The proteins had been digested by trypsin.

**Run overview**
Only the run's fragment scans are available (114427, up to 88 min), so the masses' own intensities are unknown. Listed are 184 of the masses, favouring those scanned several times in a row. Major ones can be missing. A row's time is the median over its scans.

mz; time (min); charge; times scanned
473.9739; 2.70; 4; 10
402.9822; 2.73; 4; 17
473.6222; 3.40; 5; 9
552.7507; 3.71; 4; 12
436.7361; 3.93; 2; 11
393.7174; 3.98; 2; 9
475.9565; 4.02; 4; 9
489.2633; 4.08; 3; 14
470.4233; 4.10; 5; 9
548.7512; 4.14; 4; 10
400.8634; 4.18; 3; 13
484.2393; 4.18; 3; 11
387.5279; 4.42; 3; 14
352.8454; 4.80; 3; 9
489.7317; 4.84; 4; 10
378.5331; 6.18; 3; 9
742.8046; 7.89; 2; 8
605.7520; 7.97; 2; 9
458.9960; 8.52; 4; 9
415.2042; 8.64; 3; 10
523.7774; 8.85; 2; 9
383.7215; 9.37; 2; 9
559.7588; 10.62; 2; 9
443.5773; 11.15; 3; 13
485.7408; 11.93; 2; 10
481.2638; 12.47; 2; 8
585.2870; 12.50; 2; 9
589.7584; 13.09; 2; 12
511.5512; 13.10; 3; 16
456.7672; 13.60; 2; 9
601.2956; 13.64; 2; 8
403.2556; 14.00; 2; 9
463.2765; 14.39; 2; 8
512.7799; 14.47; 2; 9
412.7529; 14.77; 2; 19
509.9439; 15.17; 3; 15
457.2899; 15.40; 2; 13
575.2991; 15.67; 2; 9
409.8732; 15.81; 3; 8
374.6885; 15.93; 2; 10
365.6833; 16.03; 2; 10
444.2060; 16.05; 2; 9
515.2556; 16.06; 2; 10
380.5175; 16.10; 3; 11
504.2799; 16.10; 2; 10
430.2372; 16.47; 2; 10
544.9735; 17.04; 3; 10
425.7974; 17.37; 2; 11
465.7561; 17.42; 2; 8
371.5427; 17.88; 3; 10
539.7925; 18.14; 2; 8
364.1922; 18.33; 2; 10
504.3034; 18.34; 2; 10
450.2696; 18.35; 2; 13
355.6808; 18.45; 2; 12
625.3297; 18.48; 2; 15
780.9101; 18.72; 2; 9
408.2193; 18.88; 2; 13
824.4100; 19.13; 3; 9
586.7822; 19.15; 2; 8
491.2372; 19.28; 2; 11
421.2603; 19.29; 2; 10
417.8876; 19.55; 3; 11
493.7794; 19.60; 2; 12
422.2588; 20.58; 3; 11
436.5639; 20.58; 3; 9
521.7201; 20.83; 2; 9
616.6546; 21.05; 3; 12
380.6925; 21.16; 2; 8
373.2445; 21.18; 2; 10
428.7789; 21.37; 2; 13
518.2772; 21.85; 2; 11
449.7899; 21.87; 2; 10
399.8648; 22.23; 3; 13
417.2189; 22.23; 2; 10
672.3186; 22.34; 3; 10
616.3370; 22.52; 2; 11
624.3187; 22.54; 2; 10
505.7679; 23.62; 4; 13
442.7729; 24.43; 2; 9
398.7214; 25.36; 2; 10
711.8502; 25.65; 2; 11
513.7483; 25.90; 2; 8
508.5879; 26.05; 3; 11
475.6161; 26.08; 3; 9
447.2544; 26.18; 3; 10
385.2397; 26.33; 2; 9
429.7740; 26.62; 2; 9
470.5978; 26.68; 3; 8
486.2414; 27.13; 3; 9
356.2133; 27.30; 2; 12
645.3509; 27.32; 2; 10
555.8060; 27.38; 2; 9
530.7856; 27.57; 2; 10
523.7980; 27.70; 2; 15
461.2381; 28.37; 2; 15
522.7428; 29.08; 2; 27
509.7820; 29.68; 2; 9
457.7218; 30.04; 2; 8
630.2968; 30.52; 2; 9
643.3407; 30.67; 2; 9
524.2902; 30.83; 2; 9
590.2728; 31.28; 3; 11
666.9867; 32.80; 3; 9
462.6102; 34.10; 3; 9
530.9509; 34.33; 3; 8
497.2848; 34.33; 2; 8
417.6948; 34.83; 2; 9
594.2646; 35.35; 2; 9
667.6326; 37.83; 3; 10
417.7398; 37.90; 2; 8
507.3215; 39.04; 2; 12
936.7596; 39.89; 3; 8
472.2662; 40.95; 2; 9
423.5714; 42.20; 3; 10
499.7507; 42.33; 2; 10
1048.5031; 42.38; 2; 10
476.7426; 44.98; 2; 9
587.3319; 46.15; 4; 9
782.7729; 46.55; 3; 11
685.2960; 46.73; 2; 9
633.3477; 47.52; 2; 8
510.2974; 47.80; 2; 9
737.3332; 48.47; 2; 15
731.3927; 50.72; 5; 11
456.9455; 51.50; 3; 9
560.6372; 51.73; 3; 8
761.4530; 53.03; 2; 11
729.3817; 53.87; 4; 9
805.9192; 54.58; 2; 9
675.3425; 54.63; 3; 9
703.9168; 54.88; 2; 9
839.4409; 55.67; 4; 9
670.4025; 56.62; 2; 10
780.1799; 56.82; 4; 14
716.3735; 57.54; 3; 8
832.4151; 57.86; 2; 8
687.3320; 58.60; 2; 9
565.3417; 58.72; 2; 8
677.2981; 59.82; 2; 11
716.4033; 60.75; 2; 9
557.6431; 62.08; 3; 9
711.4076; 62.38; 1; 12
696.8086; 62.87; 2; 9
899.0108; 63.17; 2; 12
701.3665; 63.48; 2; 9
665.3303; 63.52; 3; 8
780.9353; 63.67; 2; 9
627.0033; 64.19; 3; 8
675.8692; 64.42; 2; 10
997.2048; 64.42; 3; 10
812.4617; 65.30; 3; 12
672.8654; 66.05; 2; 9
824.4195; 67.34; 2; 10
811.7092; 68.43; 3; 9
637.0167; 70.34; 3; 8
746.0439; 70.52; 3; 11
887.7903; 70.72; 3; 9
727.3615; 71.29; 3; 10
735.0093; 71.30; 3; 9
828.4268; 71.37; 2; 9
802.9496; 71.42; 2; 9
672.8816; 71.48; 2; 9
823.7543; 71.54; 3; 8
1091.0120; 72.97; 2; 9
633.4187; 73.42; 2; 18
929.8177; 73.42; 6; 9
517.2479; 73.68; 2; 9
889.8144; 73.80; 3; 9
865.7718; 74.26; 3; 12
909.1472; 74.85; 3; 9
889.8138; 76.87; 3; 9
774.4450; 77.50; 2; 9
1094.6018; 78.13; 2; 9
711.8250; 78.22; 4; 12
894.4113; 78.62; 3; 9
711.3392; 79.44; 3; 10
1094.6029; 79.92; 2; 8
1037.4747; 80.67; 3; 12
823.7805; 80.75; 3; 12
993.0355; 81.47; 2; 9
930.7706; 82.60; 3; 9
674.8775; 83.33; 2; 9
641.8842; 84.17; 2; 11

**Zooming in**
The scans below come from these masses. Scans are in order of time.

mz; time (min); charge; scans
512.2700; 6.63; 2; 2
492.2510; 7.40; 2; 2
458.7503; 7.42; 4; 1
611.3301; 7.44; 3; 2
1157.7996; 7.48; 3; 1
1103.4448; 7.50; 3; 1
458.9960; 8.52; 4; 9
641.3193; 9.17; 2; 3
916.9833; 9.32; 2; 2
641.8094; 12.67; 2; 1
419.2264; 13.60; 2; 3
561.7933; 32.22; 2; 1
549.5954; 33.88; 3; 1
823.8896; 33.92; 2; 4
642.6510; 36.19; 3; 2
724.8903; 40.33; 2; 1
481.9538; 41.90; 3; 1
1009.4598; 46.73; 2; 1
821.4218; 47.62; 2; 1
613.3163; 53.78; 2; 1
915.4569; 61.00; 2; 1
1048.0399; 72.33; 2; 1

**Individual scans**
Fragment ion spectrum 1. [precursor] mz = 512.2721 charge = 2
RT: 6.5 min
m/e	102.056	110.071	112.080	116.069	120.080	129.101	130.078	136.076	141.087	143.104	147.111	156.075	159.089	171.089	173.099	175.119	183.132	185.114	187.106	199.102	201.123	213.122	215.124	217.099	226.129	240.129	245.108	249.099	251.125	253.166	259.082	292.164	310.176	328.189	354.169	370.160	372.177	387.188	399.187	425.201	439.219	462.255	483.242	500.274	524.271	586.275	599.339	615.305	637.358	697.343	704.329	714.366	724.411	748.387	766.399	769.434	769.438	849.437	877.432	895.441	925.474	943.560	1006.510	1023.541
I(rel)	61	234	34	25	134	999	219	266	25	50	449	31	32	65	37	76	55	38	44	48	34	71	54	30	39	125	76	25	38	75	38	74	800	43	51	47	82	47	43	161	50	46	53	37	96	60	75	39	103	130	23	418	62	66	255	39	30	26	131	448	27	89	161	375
Candidate sequences:
1. KEELVDYK (99%)
Ion assignments: {"102.056": "immonium E", "129.101": "y1-18", "136.076": "immonium Y", "147.111": "y1", "292.164": "y2-18", "310.176": "y2", "328.189": "int. LVD", "354.169": "int. EEL-18", "370.160": "b3-17", "372.177": "int. EEL", "387.188": "b3", "425.201": "y3", "439.219": "b7^2+", "483.242": "b4-17", "500.274": "b4", "524.271": "y4", "599.339": "b5", "637.358": "y5", "697.343": "b6-17", "714.366": "b6", "748.387": "y6-18", "766.399": "y6", "849.437": "a7", "877.432": "b7", "895.441": "y7", "1023.541": "precursor"}

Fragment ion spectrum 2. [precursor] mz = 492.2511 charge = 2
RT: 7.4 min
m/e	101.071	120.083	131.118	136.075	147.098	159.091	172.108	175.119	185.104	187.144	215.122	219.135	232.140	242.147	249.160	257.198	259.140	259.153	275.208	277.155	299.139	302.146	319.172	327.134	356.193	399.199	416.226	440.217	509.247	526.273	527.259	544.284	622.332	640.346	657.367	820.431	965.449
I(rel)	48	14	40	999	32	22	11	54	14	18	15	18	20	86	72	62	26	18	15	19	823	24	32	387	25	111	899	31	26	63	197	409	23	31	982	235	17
Candidate sequences:
1. YYIQPSGR (90%)
2. YYLQPSGR (5%)
These differ only by I and L, which have the same mass.
Ion assignments (top candidate): {"101.071": "immonium Q", "136.075": "immonium Y", "175.119": "y1", "232.140": "y2", "249.160": "int. YI-28", "277.155": "int. YI", "299.139": "a2", "302.146": "y3-17", "319.172": "y3", "327.134": "b2", "399.199": "y4-17", "416.226": "y4", "440.217": "b3", "526.273": "y5-18", "527.259": "y5-17", "544.284": "y5", "640.346": "y6-17", "657.367": "y6", "820.431": "y7"}

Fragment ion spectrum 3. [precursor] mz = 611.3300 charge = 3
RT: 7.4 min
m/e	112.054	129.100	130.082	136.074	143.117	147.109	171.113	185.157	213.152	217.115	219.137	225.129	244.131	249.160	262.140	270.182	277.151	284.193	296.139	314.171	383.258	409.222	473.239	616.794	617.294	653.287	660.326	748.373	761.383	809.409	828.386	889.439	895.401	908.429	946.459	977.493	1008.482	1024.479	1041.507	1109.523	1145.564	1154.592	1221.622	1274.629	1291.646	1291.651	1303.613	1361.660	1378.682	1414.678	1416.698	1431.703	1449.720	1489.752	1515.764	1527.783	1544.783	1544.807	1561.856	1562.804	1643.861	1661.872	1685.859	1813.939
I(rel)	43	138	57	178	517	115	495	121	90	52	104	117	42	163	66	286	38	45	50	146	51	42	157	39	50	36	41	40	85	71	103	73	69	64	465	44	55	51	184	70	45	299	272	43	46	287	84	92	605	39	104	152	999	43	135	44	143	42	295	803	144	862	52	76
Candidate sequences:
1. AVVLASHLGRPNGSPNDK (99%)
Ion assignments: {"143.117": "a2", "171.113": "b2", "244.131": "y2-18", "262.140": "y2", "270.182": "b3", "409.222": "int. LASH", "473.239": "y4", "617.294": "y6", "828.386": "y8", "1024.479": "y10-17", "1041.507": "y10", "1154.592": "y11", "1274.629": "y12-17", "1291.651": "y12", "1361.660": "y13-17", "1378.682": "y13", "1431.703": "y14-18", "1449.720": "y14", "1544.783": "y15-18", "1562.804": "y15", "1643.861": "y16-18", "1661.872": "y16", "1685.859": "b17"}
Probably co-isolated: LYGGATQVEER/2 at m/z 611.80, with y6 761.383, y8 889.439, y9 946.459, y10 1109.523

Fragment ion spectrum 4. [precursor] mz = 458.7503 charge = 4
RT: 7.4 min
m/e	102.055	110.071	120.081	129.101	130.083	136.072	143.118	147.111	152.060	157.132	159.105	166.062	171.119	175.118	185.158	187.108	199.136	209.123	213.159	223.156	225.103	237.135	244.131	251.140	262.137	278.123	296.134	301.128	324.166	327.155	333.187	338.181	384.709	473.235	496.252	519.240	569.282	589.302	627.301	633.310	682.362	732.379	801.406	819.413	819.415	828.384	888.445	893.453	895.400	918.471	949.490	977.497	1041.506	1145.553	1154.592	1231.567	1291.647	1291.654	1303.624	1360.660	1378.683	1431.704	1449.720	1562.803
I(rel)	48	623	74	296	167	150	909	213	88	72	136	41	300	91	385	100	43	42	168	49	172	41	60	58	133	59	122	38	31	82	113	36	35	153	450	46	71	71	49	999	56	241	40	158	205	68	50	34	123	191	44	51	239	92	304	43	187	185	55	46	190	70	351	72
The same neutral mass as scan 3, in a different charge state and at about the same time. The peaks in common include scan 3's y4, y8, y10, y11, y12, y13, y14 and y15.
Candidate sequences:
1. AVVLASHLGRPNGSPNDK (99%)
Ion assignments: {"110.071": "immonium H", "129.101": "y1-18", "143.118": "a2", "147.111": "y1", "244.131": "y2-18", "262.137": "y2", "278.123": "int. ASH-18", "296.134": "int. ASH", "338.181": "int. SHL", "473.235": "y4", "569.282": "y11-17^2+", "828.384": "y8", "1041.506": "y10", "1154.592": "y11", "1291.647": "y12", "1360.660": "y13-18", "1378.683": "y13", "1431.704": "y14-18", "1449.720": "y14", "1562.803": "y15"}

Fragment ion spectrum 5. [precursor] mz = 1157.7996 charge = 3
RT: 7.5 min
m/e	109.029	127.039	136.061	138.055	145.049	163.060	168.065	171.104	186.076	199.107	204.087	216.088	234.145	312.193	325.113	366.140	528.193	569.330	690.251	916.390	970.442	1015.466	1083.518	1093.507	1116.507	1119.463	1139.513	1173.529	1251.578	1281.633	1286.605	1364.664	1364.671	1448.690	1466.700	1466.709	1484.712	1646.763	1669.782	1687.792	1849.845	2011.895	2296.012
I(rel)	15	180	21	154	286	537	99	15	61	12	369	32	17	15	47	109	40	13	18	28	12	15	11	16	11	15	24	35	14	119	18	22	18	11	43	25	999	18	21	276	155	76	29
Candidate sequences:
1. TPIGTVSYN[Glycan:HexNAc2Hex11]DSK at M+1 (90%)
Ion assignments: {"138.055": "HexNAc fragment oxonium", "168.065": "HexNAc-2H2O oxonium", "186.076": "HexNAc-H2O oxonium", "199.107": "b2", "204.087": "HexNAc oxonium", "234.145": "y2", "312.193": "b3", "366.140": "HexHexNAc oxonium", "528.193": "Hex2HexNAc oxonium", "569.330": "b6", "970.442": "y9", "1083.518": "y10", "1281.633": "Y0", "1484.712": "Y1", "1687.792": "Y2", "1849.845": "Y3", "2011.895": "Y4"}

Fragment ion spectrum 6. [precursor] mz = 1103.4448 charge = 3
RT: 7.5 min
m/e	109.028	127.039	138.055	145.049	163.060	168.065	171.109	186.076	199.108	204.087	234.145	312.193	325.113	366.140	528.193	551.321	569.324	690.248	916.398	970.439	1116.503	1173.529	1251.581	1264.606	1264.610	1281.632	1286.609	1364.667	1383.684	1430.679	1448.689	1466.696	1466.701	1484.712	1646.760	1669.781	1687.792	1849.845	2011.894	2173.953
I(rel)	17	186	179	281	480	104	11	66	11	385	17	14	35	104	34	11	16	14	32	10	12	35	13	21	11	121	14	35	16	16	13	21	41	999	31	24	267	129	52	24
Candidate sequences:
1. TPIGTVSYN[Glycan:HexNAc2Hex10]DSK (90%)
Ion assignments: {"138.055": "HexNAc fragment oxonium", "168.065": "HexNAc-2H2O oxonium", "171.109": "a2", "186.076": "HexNAc-H2O oxonium", "199.108": "b2", "204.087": "HexNAc oxonium", "234.145": "y2", "312.193": "b3", "366.140": "HexHexNAc oxonium", "528.193": "Hex2HexNAc oxonium", "551.321": "b6-18", "569.324": "b6", "970.439": "y9", "1281.632": "Y0", "1484.712": "Y1", "1687.792": "Y2", "1849.845": "Y3", "2011.894": "Y4", "2173.953": "Y5"}

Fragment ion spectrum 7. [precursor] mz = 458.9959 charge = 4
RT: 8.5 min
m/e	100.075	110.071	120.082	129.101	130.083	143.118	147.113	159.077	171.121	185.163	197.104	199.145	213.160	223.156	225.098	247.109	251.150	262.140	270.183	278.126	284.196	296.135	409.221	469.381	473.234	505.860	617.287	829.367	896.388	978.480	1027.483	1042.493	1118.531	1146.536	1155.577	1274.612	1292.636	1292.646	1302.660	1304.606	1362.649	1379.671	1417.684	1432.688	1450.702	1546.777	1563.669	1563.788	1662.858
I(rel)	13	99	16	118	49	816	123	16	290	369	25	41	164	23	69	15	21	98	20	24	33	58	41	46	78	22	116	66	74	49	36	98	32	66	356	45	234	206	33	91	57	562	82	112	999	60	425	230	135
Against scan 4, the neutral mass is about 0.98 Da heavier. Shared peaks include that scan's y1, y2 and y4. Moved by the same mass: that scan's y8 to 829.367, y10 to 1042.493, y11 to 1155.577, y12 to 1292.636, y13 to 1379.671.
Candidate sequences:
1. AVVLASHLGRPN[Deamidated]GSPNDK (95%)
Ion assignments: {"110.071": "immonium H", "129.101": "y1-18", "143.118": "a2", "147.113": "y1", "159.077": "int. AS", "185.163": "int. VL-28", "197.104": "int. SH-28", "199.145": "int. VV", "213.160": "int. VL", "223.156": "int. HL-28", "225.098": "int. SH", "251.150": "int. HL", "262.140": "y2", "270.183": "b3", "278.126": "int. ASH-18", "284.196": "int. VLA", "296.135": "int. ASH", "409.221": "int. LASH", "473.234": "y4", "617.287": "y6", "829.367": "y8", "1042.493": "y10", "1155.577": "y11", "1274.612": "y12-18", "1292.636": "y12", "1362.649": "y13-17", "1379.671": "y13", "1432.688": "y14-18", "1450.702": "y14", "1546.777": "y15-17", "1563.788": "y15", "1662.858": "y16"}

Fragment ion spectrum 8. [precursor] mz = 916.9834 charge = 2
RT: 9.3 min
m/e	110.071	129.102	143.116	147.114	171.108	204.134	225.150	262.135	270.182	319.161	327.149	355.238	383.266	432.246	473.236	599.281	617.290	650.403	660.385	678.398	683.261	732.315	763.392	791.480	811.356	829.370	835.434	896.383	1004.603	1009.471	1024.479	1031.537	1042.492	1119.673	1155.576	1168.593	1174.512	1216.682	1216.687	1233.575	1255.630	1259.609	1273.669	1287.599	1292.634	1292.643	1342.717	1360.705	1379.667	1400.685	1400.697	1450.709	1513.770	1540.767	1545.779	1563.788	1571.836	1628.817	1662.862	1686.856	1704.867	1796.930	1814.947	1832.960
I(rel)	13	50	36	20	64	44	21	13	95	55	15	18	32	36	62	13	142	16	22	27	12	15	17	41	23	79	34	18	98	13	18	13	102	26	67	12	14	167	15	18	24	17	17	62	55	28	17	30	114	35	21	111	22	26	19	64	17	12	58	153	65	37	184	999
The same neutral mass as scan 7, at another charge. Shared peaks include scan 7's y8, y10, y11, y12, y13, y14, y15 and y16.
Candidate sequences:
1. AVVLASHLGRPN[Deamidated]GSPNDK (99%)
Ion assignments: {"110.071": "immonium H", "129.102": "y1-18", "143.116": "a2", "147.114": "y1", "270.182": "b3", "383.266": "b4", "473.236": "y4", "599.281": "y6-18", "617.290": "y6", "650.403": "a7", "660.385": "b7-18", "678.398": "b7", "732.315": "y7", "791.480": "b8", "811.356": "y8-18", "829.370": "y8", "1004.603": "b10", "1024.479": "y10-18", "1042.492": "y10", "1155.576": "y11", "1216.682": "b12", "1292.634": "y12", "1342.717": "b14-18", "1379.667": "y13", "1450.709": "y14", "1545.779": "y15-18", "1563.788": "y15", "1571.836": "b16", "1662.862": "y16", "1686.856": "b17", "1832.960": "precursor"}

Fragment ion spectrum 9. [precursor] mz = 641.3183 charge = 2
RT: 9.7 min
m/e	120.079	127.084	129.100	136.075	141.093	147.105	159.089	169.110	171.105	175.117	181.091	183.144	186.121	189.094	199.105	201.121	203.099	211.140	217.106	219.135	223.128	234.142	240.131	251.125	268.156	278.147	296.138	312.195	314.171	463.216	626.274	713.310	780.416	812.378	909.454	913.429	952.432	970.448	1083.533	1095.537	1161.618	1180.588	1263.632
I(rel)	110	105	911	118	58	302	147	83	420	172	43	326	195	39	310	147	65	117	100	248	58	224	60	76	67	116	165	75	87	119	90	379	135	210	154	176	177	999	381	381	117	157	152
Candidate sequences:
1. TPIGTVSYNDSK (99%)
Ion assignments: {"136.075": "immonium Y", "199.105": "b2", "234.142": "y2", "312.195": "b3", "463.216": "y4", "626.274": "y5", "713.310": "y6", "812.378": "y7", "913.429": "y8", "952.432": "y9-18", "970.448": "y9", "1083.533": "y10", "1180.588": "y11"}

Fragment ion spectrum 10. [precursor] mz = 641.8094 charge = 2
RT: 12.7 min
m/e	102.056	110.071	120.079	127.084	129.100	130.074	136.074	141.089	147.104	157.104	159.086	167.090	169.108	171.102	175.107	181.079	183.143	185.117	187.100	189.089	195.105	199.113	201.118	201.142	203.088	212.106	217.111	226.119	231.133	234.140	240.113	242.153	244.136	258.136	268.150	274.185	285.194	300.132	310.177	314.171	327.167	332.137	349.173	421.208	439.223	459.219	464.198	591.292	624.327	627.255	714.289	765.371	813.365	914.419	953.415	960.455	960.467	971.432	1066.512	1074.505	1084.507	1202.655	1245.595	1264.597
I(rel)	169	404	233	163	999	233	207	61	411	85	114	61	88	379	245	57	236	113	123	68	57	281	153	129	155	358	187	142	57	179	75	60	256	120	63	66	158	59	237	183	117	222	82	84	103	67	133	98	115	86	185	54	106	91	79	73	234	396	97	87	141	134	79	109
Against scan 9, this peptide measures about 0.98 Da heavier. The peaks in common include scan 9's y2. Shifted by that mass: scan 9's y4 to 464.198, y5 to 627.255, y6 to 714.289, y7 to 813.365, y8 to 914.419.
Candidate sequences:
1. TPIGTVSYN[Deamidated]DSK (99%)
Ion assignments: {"136.074": "immonium Y", "234.140": "y2", "349.173": "y3", "464.198": "y4", "591.292": "y11^2+", "627.255": "y5", "714.289": "y6", "813.365": "y7", "914.419": "y8", "953.415": "y9-18", "971.432": "y9", "1066.512": "y10-18", "1084.507": "y10"}

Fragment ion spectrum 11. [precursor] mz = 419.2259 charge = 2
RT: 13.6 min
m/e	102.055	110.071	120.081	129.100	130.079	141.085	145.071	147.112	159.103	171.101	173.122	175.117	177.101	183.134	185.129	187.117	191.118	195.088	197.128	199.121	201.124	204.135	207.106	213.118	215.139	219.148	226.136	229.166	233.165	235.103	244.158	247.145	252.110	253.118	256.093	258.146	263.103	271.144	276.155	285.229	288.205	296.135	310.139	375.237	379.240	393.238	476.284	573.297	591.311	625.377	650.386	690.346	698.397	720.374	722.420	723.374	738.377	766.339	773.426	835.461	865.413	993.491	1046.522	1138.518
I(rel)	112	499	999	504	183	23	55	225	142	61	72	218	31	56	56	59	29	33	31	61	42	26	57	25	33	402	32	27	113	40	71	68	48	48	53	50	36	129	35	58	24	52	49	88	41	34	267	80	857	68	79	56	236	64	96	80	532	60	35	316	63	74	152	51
Candidate sequences:
1. VFDTLSR (95%)
Ion assignments: {"120.081": "immonium F", "175.117": "y1", "197.128": "int. TL-18", "201.124": "int. LS", "215.139": "int. TL", "219.148": "a2", "247.145": "b2", "263.103": "int. FD", "375.237": "y3", "476.284": "y4", "573.297": "y5-18", "591.311": "y5", "720.374": "y6-18", "738.377": "y6"}

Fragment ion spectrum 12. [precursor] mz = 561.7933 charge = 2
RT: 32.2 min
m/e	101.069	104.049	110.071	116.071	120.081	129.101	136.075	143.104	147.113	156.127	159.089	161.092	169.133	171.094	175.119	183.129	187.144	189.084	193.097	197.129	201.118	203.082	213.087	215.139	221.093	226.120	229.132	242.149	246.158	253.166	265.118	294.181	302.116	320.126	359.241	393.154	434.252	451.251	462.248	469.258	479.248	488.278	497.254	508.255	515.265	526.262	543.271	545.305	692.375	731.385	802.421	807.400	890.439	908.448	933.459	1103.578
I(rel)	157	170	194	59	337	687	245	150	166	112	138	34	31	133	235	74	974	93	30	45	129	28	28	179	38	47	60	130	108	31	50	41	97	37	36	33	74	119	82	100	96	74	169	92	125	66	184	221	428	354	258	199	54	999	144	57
Candidate sequences:
1. TITDGFEIAR (98%)
Ion assignments: {"120.081": "immonium F", "175.119": "y1", "187.144": "a2", "197.129": "b2-18", "215.139": "b2", "229.132": "y2-17", "246.158": "y2", "320.126": "int. DGF", "359.241": "y3", "488.278": "y4", "692.375": "y6", "807.400": "y7", "890.439": "y8-18", "908.448": "y8"}

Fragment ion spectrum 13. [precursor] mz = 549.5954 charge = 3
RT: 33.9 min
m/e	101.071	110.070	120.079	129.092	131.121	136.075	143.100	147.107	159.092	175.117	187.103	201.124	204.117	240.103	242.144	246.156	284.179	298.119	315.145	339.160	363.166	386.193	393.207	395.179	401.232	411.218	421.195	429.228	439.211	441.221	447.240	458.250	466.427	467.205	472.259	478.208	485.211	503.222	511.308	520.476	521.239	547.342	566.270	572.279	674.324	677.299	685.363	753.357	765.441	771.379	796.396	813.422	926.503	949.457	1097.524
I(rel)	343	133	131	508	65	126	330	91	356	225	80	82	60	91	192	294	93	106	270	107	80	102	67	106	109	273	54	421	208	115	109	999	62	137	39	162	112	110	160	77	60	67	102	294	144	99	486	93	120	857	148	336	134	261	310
Candidate sequences:
1. WQYAQQAPTDPWR (99%)
Ion assignments: {"101.071": "immonium Q", "136.075": "immonium Y", "159.092": "immonium W", "175.117": "y1", "298.119": "b2-17", "315.145": "b2", "363.166": "int. QYA", "386.193": "y6^2+", "441.221": "y3-17", "458.250": "y3", "478.208": "b3", "674.324": "y5", "677.299": "b5", "753.357": "y6-18", "771.379": "y6"}

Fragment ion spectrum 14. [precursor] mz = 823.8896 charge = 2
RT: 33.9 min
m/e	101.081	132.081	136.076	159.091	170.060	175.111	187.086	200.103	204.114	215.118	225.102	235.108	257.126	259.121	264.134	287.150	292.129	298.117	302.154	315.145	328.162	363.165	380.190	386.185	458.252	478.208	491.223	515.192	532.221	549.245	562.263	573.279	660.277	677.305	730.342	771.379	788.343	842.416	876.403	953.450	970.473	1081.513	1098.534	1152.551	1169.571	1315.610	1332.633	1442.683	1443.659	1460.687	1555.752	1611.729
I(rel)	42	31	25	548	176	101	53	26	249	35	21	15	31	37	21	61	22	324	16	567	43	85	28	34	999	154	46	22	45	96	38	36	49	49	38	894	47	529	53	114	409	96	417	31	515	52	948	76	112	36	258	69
The same neutral mass as scan 13, at another charge and at about the same time. Recurring here: that scan's b2, b3, b5, y3 and y6.
Candidate sequences:
1. WQYAQQAPTDPWR (99%)
Ion assignments: {"136.076": "immonium Y", "159.091": "immonium W", "200.103": "int. AQ", "235.108": "int. YA", "257.126": "int. QQ", "264.134": "int. QY-28", "287.150": "a2", "292.129": "int. QY", "298.117": "b2-17", "315.145": "b2", "328.162": "int. AQQ", "363.165": "int. QYA", "458.252": "y3", "478.208": "b3", "491.223": "int. QYAQ", "532.221": "b4-17", "549.245": "b4", "573.279": "y4", "660.277": "b5-17", "677.305": "b5", "771.379": "y6", "788.343": "b6-17", "842.416": "y7", "876.403": "b7", "953.450": "y8-17", "970.473": "y8", "1081.513": "y9-17", "1098.534": "y9", "1152.551": "y10-17", "1169.571": "y10", "1315.610": "y11-17", "1332.633": "y11", "1442.683": "y12-18", "1443.659": "y12-17", "1460.687": "y12"}

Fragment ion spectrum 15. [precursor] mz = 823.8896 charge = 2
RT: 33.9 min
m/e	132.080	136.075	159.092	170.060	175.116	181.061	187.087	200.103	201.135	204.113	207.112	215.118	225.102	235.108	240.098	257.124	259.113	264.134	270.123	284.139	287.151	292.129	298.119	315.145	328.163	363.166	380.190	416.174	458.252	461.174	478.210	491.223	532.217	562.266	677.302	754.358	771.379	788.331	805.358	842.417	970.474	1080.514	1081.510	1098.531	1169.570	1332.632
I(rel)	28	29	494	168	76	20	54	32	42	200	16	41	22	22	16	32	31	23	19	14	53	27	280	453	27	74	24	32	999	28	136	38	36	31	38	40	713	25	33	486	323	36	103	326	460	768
Same precursor as scan 14 and at about the same time. Recurring here: scan 14's b5, y3, y6, y7, y8, y9, y10 and y11.
Candidate sequences:
1. WQYAQQAPTDPWR (99%)
Ion assignments: {"136.075": "immonium Y", "159.092": "immonium W", "175.116": "y1", "200.103": "int. AQ", "207.112": "int. YA-28", "235.108": "int. YA", "257.124": "int. QQ", "264.134": "int. QY-28", "284.139": "int. PW", "287.151": "a2", "292.129": "int. QY", "298.119": "b2-17", "315.145": "b2", "328.163": "int. AQQ", "363.166": "int. QYA", "458.252": "y3", "478.210": "b3", "491.223": "int. QYAQ", "532.217": "b4-17", "677.302": "b5", "754.358": "y6-17", "771.379": "y6", "788.331": "b6-17", "805.358": "b6", "842.417": "y7", "970.474": "y8", "1080.514": "y9-18", "1081.510": "y9-17", "1098.531": "y9", "1169.570": "y10", "1332.632": "y11"}

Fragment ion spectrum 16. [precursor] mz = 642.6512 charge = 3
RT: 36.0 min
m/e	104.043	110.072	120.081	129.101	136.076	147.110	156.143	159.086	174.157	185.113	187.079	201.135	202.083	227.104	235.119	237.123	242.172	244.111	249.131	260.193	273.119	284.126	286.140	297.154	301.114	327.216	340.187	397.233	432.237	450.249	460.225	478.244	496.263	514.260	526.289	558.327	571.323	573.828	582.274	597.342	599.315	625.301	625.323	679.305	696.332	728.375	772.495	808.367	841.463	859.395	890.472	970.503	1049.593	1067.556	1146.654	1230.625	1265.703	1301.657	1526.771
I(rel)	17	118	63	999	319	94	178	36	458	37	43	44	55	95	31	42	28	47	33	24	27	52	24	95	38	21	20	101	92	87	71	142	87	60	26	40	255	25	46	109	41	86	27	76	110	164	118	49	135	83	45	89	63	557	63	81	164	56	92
Candidate sequences:
1. VGENPQAYPELMAEHLK (99%)
Ion assignments: {"110.072": "immonium H", "129.101": "a2", "136.076": "immonium Y", "147.110": "y1", "227.104": "int. PE", "260.193": "y2", "286.140": "b3", "297.154": "int. PQA", "301.114": "int. GEN", "340.187": "int. PEL", "597.342": "y5", "625.301": "b6", "679.305": "b7-17", "696.332": "b7", "728.375": "y6", "841.463": "y7", "859.395": "b8", "970.503": "y8", "1067.556": "y9", "1230.625": "y10", "1301.657": "y11", "1526.771": "y13"}

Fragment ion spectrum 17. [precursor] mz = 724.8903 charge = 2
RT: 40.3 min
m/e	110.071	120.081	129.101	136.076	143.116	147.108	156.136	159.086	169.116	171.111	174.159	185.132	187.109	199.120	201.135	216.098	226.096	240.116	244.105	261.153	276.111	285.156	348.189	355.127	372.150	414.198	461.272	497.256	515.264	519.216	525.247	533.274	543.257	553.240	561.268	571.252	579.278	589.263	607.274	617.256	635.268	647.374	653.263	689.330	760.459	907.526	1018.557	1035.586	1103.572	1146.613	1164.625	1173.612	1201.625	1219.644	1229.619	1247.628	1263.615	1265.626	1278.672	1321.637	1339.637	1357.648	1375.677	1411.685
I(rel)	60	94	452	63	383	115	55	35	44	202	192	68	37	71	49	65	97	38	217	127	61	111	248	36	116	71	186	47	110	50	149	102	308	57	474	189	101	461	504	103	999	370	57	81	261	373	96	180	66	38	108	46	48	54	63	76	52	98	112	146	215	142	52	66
Candidate sequences:
1. AVNEQFISVISNK (99%)
Ion assignments: {"120.081": "immonium F", "129.101": "y1-18", "143.116": "a2", "171.111": "b2", "261.153": "y2", "285.156": "b3", "348.189": "y3", "372.150": "int. NEQ", "414.198": "b4", "461.272": "y4", "647.374": "y6", "689.330": "b6", "760.459": "y7", "907.526": "y8", "1018.557": "y9-17", "1035.586": "y9", "1146.613": "y10-18", "1164.625": "y10", "1278.672": "y11"}

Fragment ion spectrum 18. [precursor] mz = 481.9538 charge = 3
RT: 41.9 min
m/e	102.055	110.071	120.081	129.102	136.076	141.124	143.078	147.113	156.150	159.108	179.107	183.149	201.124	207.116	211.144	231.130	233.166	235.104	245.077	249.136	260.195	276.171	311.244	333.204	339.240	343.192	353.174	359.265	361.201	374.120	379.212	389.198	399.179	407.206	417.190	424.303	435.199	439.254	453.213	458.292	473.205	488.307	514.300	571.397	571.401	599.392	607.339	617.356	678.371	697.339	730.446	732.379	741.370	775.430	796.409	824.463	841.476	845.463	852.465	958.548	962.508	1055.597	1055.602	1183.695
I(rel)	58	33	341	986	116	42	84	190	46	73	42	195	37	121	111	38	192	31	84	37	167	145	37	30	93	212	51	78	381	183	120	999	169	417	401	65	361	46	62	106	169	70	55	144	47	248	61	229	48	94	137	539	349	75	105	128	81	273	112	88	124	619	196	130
Candidate sequences:
1. LFKPIIDEEVLK (99%)
Ion assignments: {"102.055": "immonium E", "120.081": "immonium F", "129.102": "y1-18", "147.113": "y1", "233.166": "a2", "260.195": "y2", "339.240": "int. KPI", "359.265": "y3", "374.120": "int. DEE", "439.254": "int. PIID", "488.307": "y4", "571.397": "a5", "599.392": "b5", "617.356": "y5", "697.339": "int. PIIDEE", "732.379": "y6", "845.463": "y7", "958.548": "y8", "1055.597": "y9", "1183.695": "y10"}

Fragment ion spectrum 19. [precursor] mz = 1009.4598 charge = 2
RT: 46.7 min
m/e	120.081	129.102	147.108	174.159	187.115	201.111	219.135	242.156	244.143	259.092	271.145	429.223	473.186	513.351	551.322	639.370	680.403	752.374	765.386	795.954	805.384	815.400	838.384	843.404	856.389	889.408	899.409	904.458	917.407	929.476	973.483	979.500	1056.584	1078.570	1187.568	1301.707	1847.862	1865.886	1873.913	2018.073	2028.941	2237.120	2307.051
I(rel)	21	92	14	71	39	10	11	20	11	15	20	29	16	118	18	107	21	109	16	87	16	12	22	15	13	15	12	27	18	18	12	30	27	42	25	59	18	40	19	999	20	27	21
Candidate sequences: unidentified

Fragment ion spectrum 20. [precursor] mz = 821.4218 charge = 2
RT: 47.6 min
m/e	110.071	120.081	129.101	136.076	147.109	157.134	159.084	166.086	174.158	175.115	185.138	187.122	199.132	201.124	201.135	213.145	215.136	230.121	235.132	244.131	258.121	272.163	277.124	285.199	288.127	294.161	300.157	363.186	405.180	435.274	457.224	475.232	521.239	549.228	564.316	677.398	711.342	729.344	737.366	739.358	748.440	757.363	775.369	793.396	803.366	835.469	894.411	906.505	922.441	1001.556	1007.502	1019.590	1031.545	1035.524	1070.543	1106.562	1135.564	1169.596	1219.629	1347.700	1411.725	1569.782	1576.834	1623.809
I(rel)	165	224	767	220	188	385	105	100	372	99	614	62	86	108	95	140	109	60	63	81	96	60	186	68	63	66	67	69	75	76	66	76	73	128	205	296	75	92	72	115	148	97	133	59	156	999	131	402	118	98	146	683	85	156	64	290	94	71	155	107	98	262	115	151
Candidate sequences:
1. TM[Oxidation]SERIASALEIFR at M+2 (90%)
Ion assignments: {"120.081": "immonium F", "272.163": "int. IAS", "435.274": "y3", "564.316": "y4", "677.398": "y5", "748.440": "y6", "835.469": "y7", "906.505": "y8", "1019.590": "y9"}

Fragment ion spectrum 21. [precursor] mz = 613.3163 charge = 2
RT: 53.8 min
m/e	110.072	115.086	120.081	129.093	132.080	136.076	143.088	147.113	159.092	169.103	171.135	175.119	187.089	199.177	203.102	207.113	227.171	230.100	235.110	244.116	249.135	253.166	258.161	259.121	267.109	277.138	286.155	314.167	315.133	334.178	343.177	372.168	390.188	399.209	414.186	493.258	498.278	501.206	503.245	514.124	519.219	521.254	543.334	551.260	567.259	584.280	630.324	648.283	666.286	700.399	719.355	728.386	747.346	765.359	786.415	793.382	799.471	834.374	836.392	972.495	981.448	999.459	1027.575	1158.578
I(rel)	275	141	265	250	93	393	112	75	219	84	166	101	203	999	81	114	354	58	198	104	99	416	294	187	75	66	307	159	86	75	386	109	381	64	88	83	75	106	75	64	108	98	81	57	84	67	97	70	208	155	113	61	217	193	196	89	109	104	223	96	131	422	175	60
Candidate sequences:
1. IIYAVFEHSF (99%)
Ion assignments: {"110.072": "immonium H", "120.081": "immonium F", "136.076": "immonium Y", "199.177": "a2", "227.171": "b2", "235.110": "y2-18", "334.178": "int. YAV", "372.168": "y3-18", "501.206": "y4-18", "519.219": "y4", "648.283": "y5-18", "666.286": "y5", "747.346": "y6-18", "765.359": "y6", "836.392": "y7", "981.448": "y8-18", "999.459": "y8"}

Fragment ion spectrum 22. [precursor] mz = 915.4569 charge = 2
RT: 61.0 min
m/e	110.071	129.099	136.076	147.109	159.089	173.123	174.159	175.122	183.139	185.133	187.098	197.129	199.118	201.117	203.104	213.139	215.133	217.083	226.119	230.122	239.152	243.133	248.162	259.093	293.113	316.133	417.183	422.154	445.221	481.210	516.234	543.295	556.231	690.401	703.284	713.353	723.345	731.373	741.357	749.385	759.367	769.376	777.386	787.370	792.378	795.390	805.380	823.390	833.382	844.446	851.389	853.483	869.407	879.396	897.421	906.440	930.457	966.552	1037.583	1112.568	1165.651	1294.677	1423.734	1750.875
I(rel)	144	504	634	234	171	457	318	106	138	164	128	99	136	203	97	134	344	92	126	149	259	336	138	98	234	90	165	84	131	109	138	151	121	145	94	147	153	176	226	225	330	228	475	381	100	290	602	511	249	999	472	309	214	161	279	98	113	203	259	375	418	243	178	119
Candidate sequences:
1. ELYEEGAAIYSELITK at M+1 (90%)
Ion assignments: {"136.076": "immonium Y", "243.133": "b2", "248.162": "y2", "422.154": "int. YEE", "690.401": "y6", "703.284": "b6-18", "853.483": "y7", "906.440": "precursor-17^2+", "966.552": "y8", "1037.583": "y9", "1165.651": "y11", "1294.677": "y12", "1423.734": "y13"}

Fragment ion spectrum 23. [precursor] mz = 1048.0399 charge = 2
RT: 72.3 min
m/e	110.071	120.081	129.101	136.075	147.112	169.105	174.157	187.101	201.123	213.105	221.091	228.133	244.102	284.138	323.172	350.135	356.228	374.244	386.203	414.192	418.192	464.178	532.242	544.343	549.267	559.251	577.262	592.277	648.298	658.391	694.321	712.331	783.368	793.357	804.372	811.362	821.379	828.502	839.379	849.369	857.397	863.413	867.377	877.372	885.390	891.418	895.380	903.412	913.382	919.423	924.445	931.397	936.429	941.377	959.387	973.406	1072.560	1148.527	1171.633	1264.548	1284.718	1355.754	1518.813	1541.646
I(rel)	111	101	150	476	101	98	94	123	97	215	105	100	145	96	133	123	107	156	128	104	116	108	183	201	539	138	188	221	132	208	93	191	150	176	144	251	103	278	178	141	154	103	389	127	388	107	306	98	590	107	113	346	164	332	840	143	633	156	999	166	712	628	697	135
Candidate sequences:
1. YGEGGIYAIVDEGLNGIQVK (99%)
Ion assignments: {"129.101": "y1-18", "136.075": "immonium Y", "147.112": "y1", "221.091": "b2", "228.133": "int. LN", "350.135": "b3", "356.228": "y3-18", "374.244": "y3", "464.178": "b5", "544.343": "y5", "549.267": "a6", "559.251": "b6-18", "577.262": "b6", "658.391": "y6", "783.368": "a8", "793.357": "b8-18", "811.362": "b8", "828.502": "y8", "924.445": "b9", "1072.560": "y10", "1171.633": "y11", "1284.718": "y12", "1355.754": "y13", "1518.813": "y14"}

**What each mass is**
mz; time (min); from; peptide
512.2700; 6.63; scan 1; KEELVDYK
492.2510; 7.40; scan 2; YYIQPSGR
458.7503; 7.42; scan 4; AVVLASHLGRPNGSPNDK
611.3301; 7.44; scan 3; AVVLASHLGRPNGSPNDK
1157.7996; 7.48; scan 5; TPIGTVSYN[Glycan:HexNAc2Hex11]DSK at M+1
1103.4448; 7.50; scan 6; TPIGTVSYN[Glycan:HexNAc2Hex10]DSK
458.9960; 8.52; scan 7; AVVLASHLGRPN[Deamidated]GSPNDK
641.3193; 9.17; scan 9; TPIGTVSYNDSK
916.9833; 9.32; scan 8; AVVLASHLGRPN[Deamidated]GSPNDK
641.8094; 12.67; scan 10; TPIGTVSYN[Deamidated]DSK
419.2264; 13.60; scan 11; VFDTLSR
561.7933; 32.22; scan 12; TITDGFEIAR
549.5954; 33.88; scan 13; WQYAQQAPTDPWR
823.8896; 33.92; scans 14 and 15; WQYAQQAPTDPWR
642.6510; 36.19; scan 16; VGENPQAYPELMAEHLK
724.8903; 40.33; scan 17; AVNEQFISVISNK
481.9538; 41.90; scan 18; LFKPIIDEEVLK
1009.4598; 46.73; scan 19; no label
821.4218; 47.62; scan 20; TM[Oxidation]SERIASALEIFR at M+2
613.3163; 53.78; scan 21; IIYAVFEHSF
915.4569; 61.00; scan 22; ELYEEGAAIYSELITK at M+1
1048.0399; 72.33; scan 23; YGEGGIYAIVDEGLNGIQVK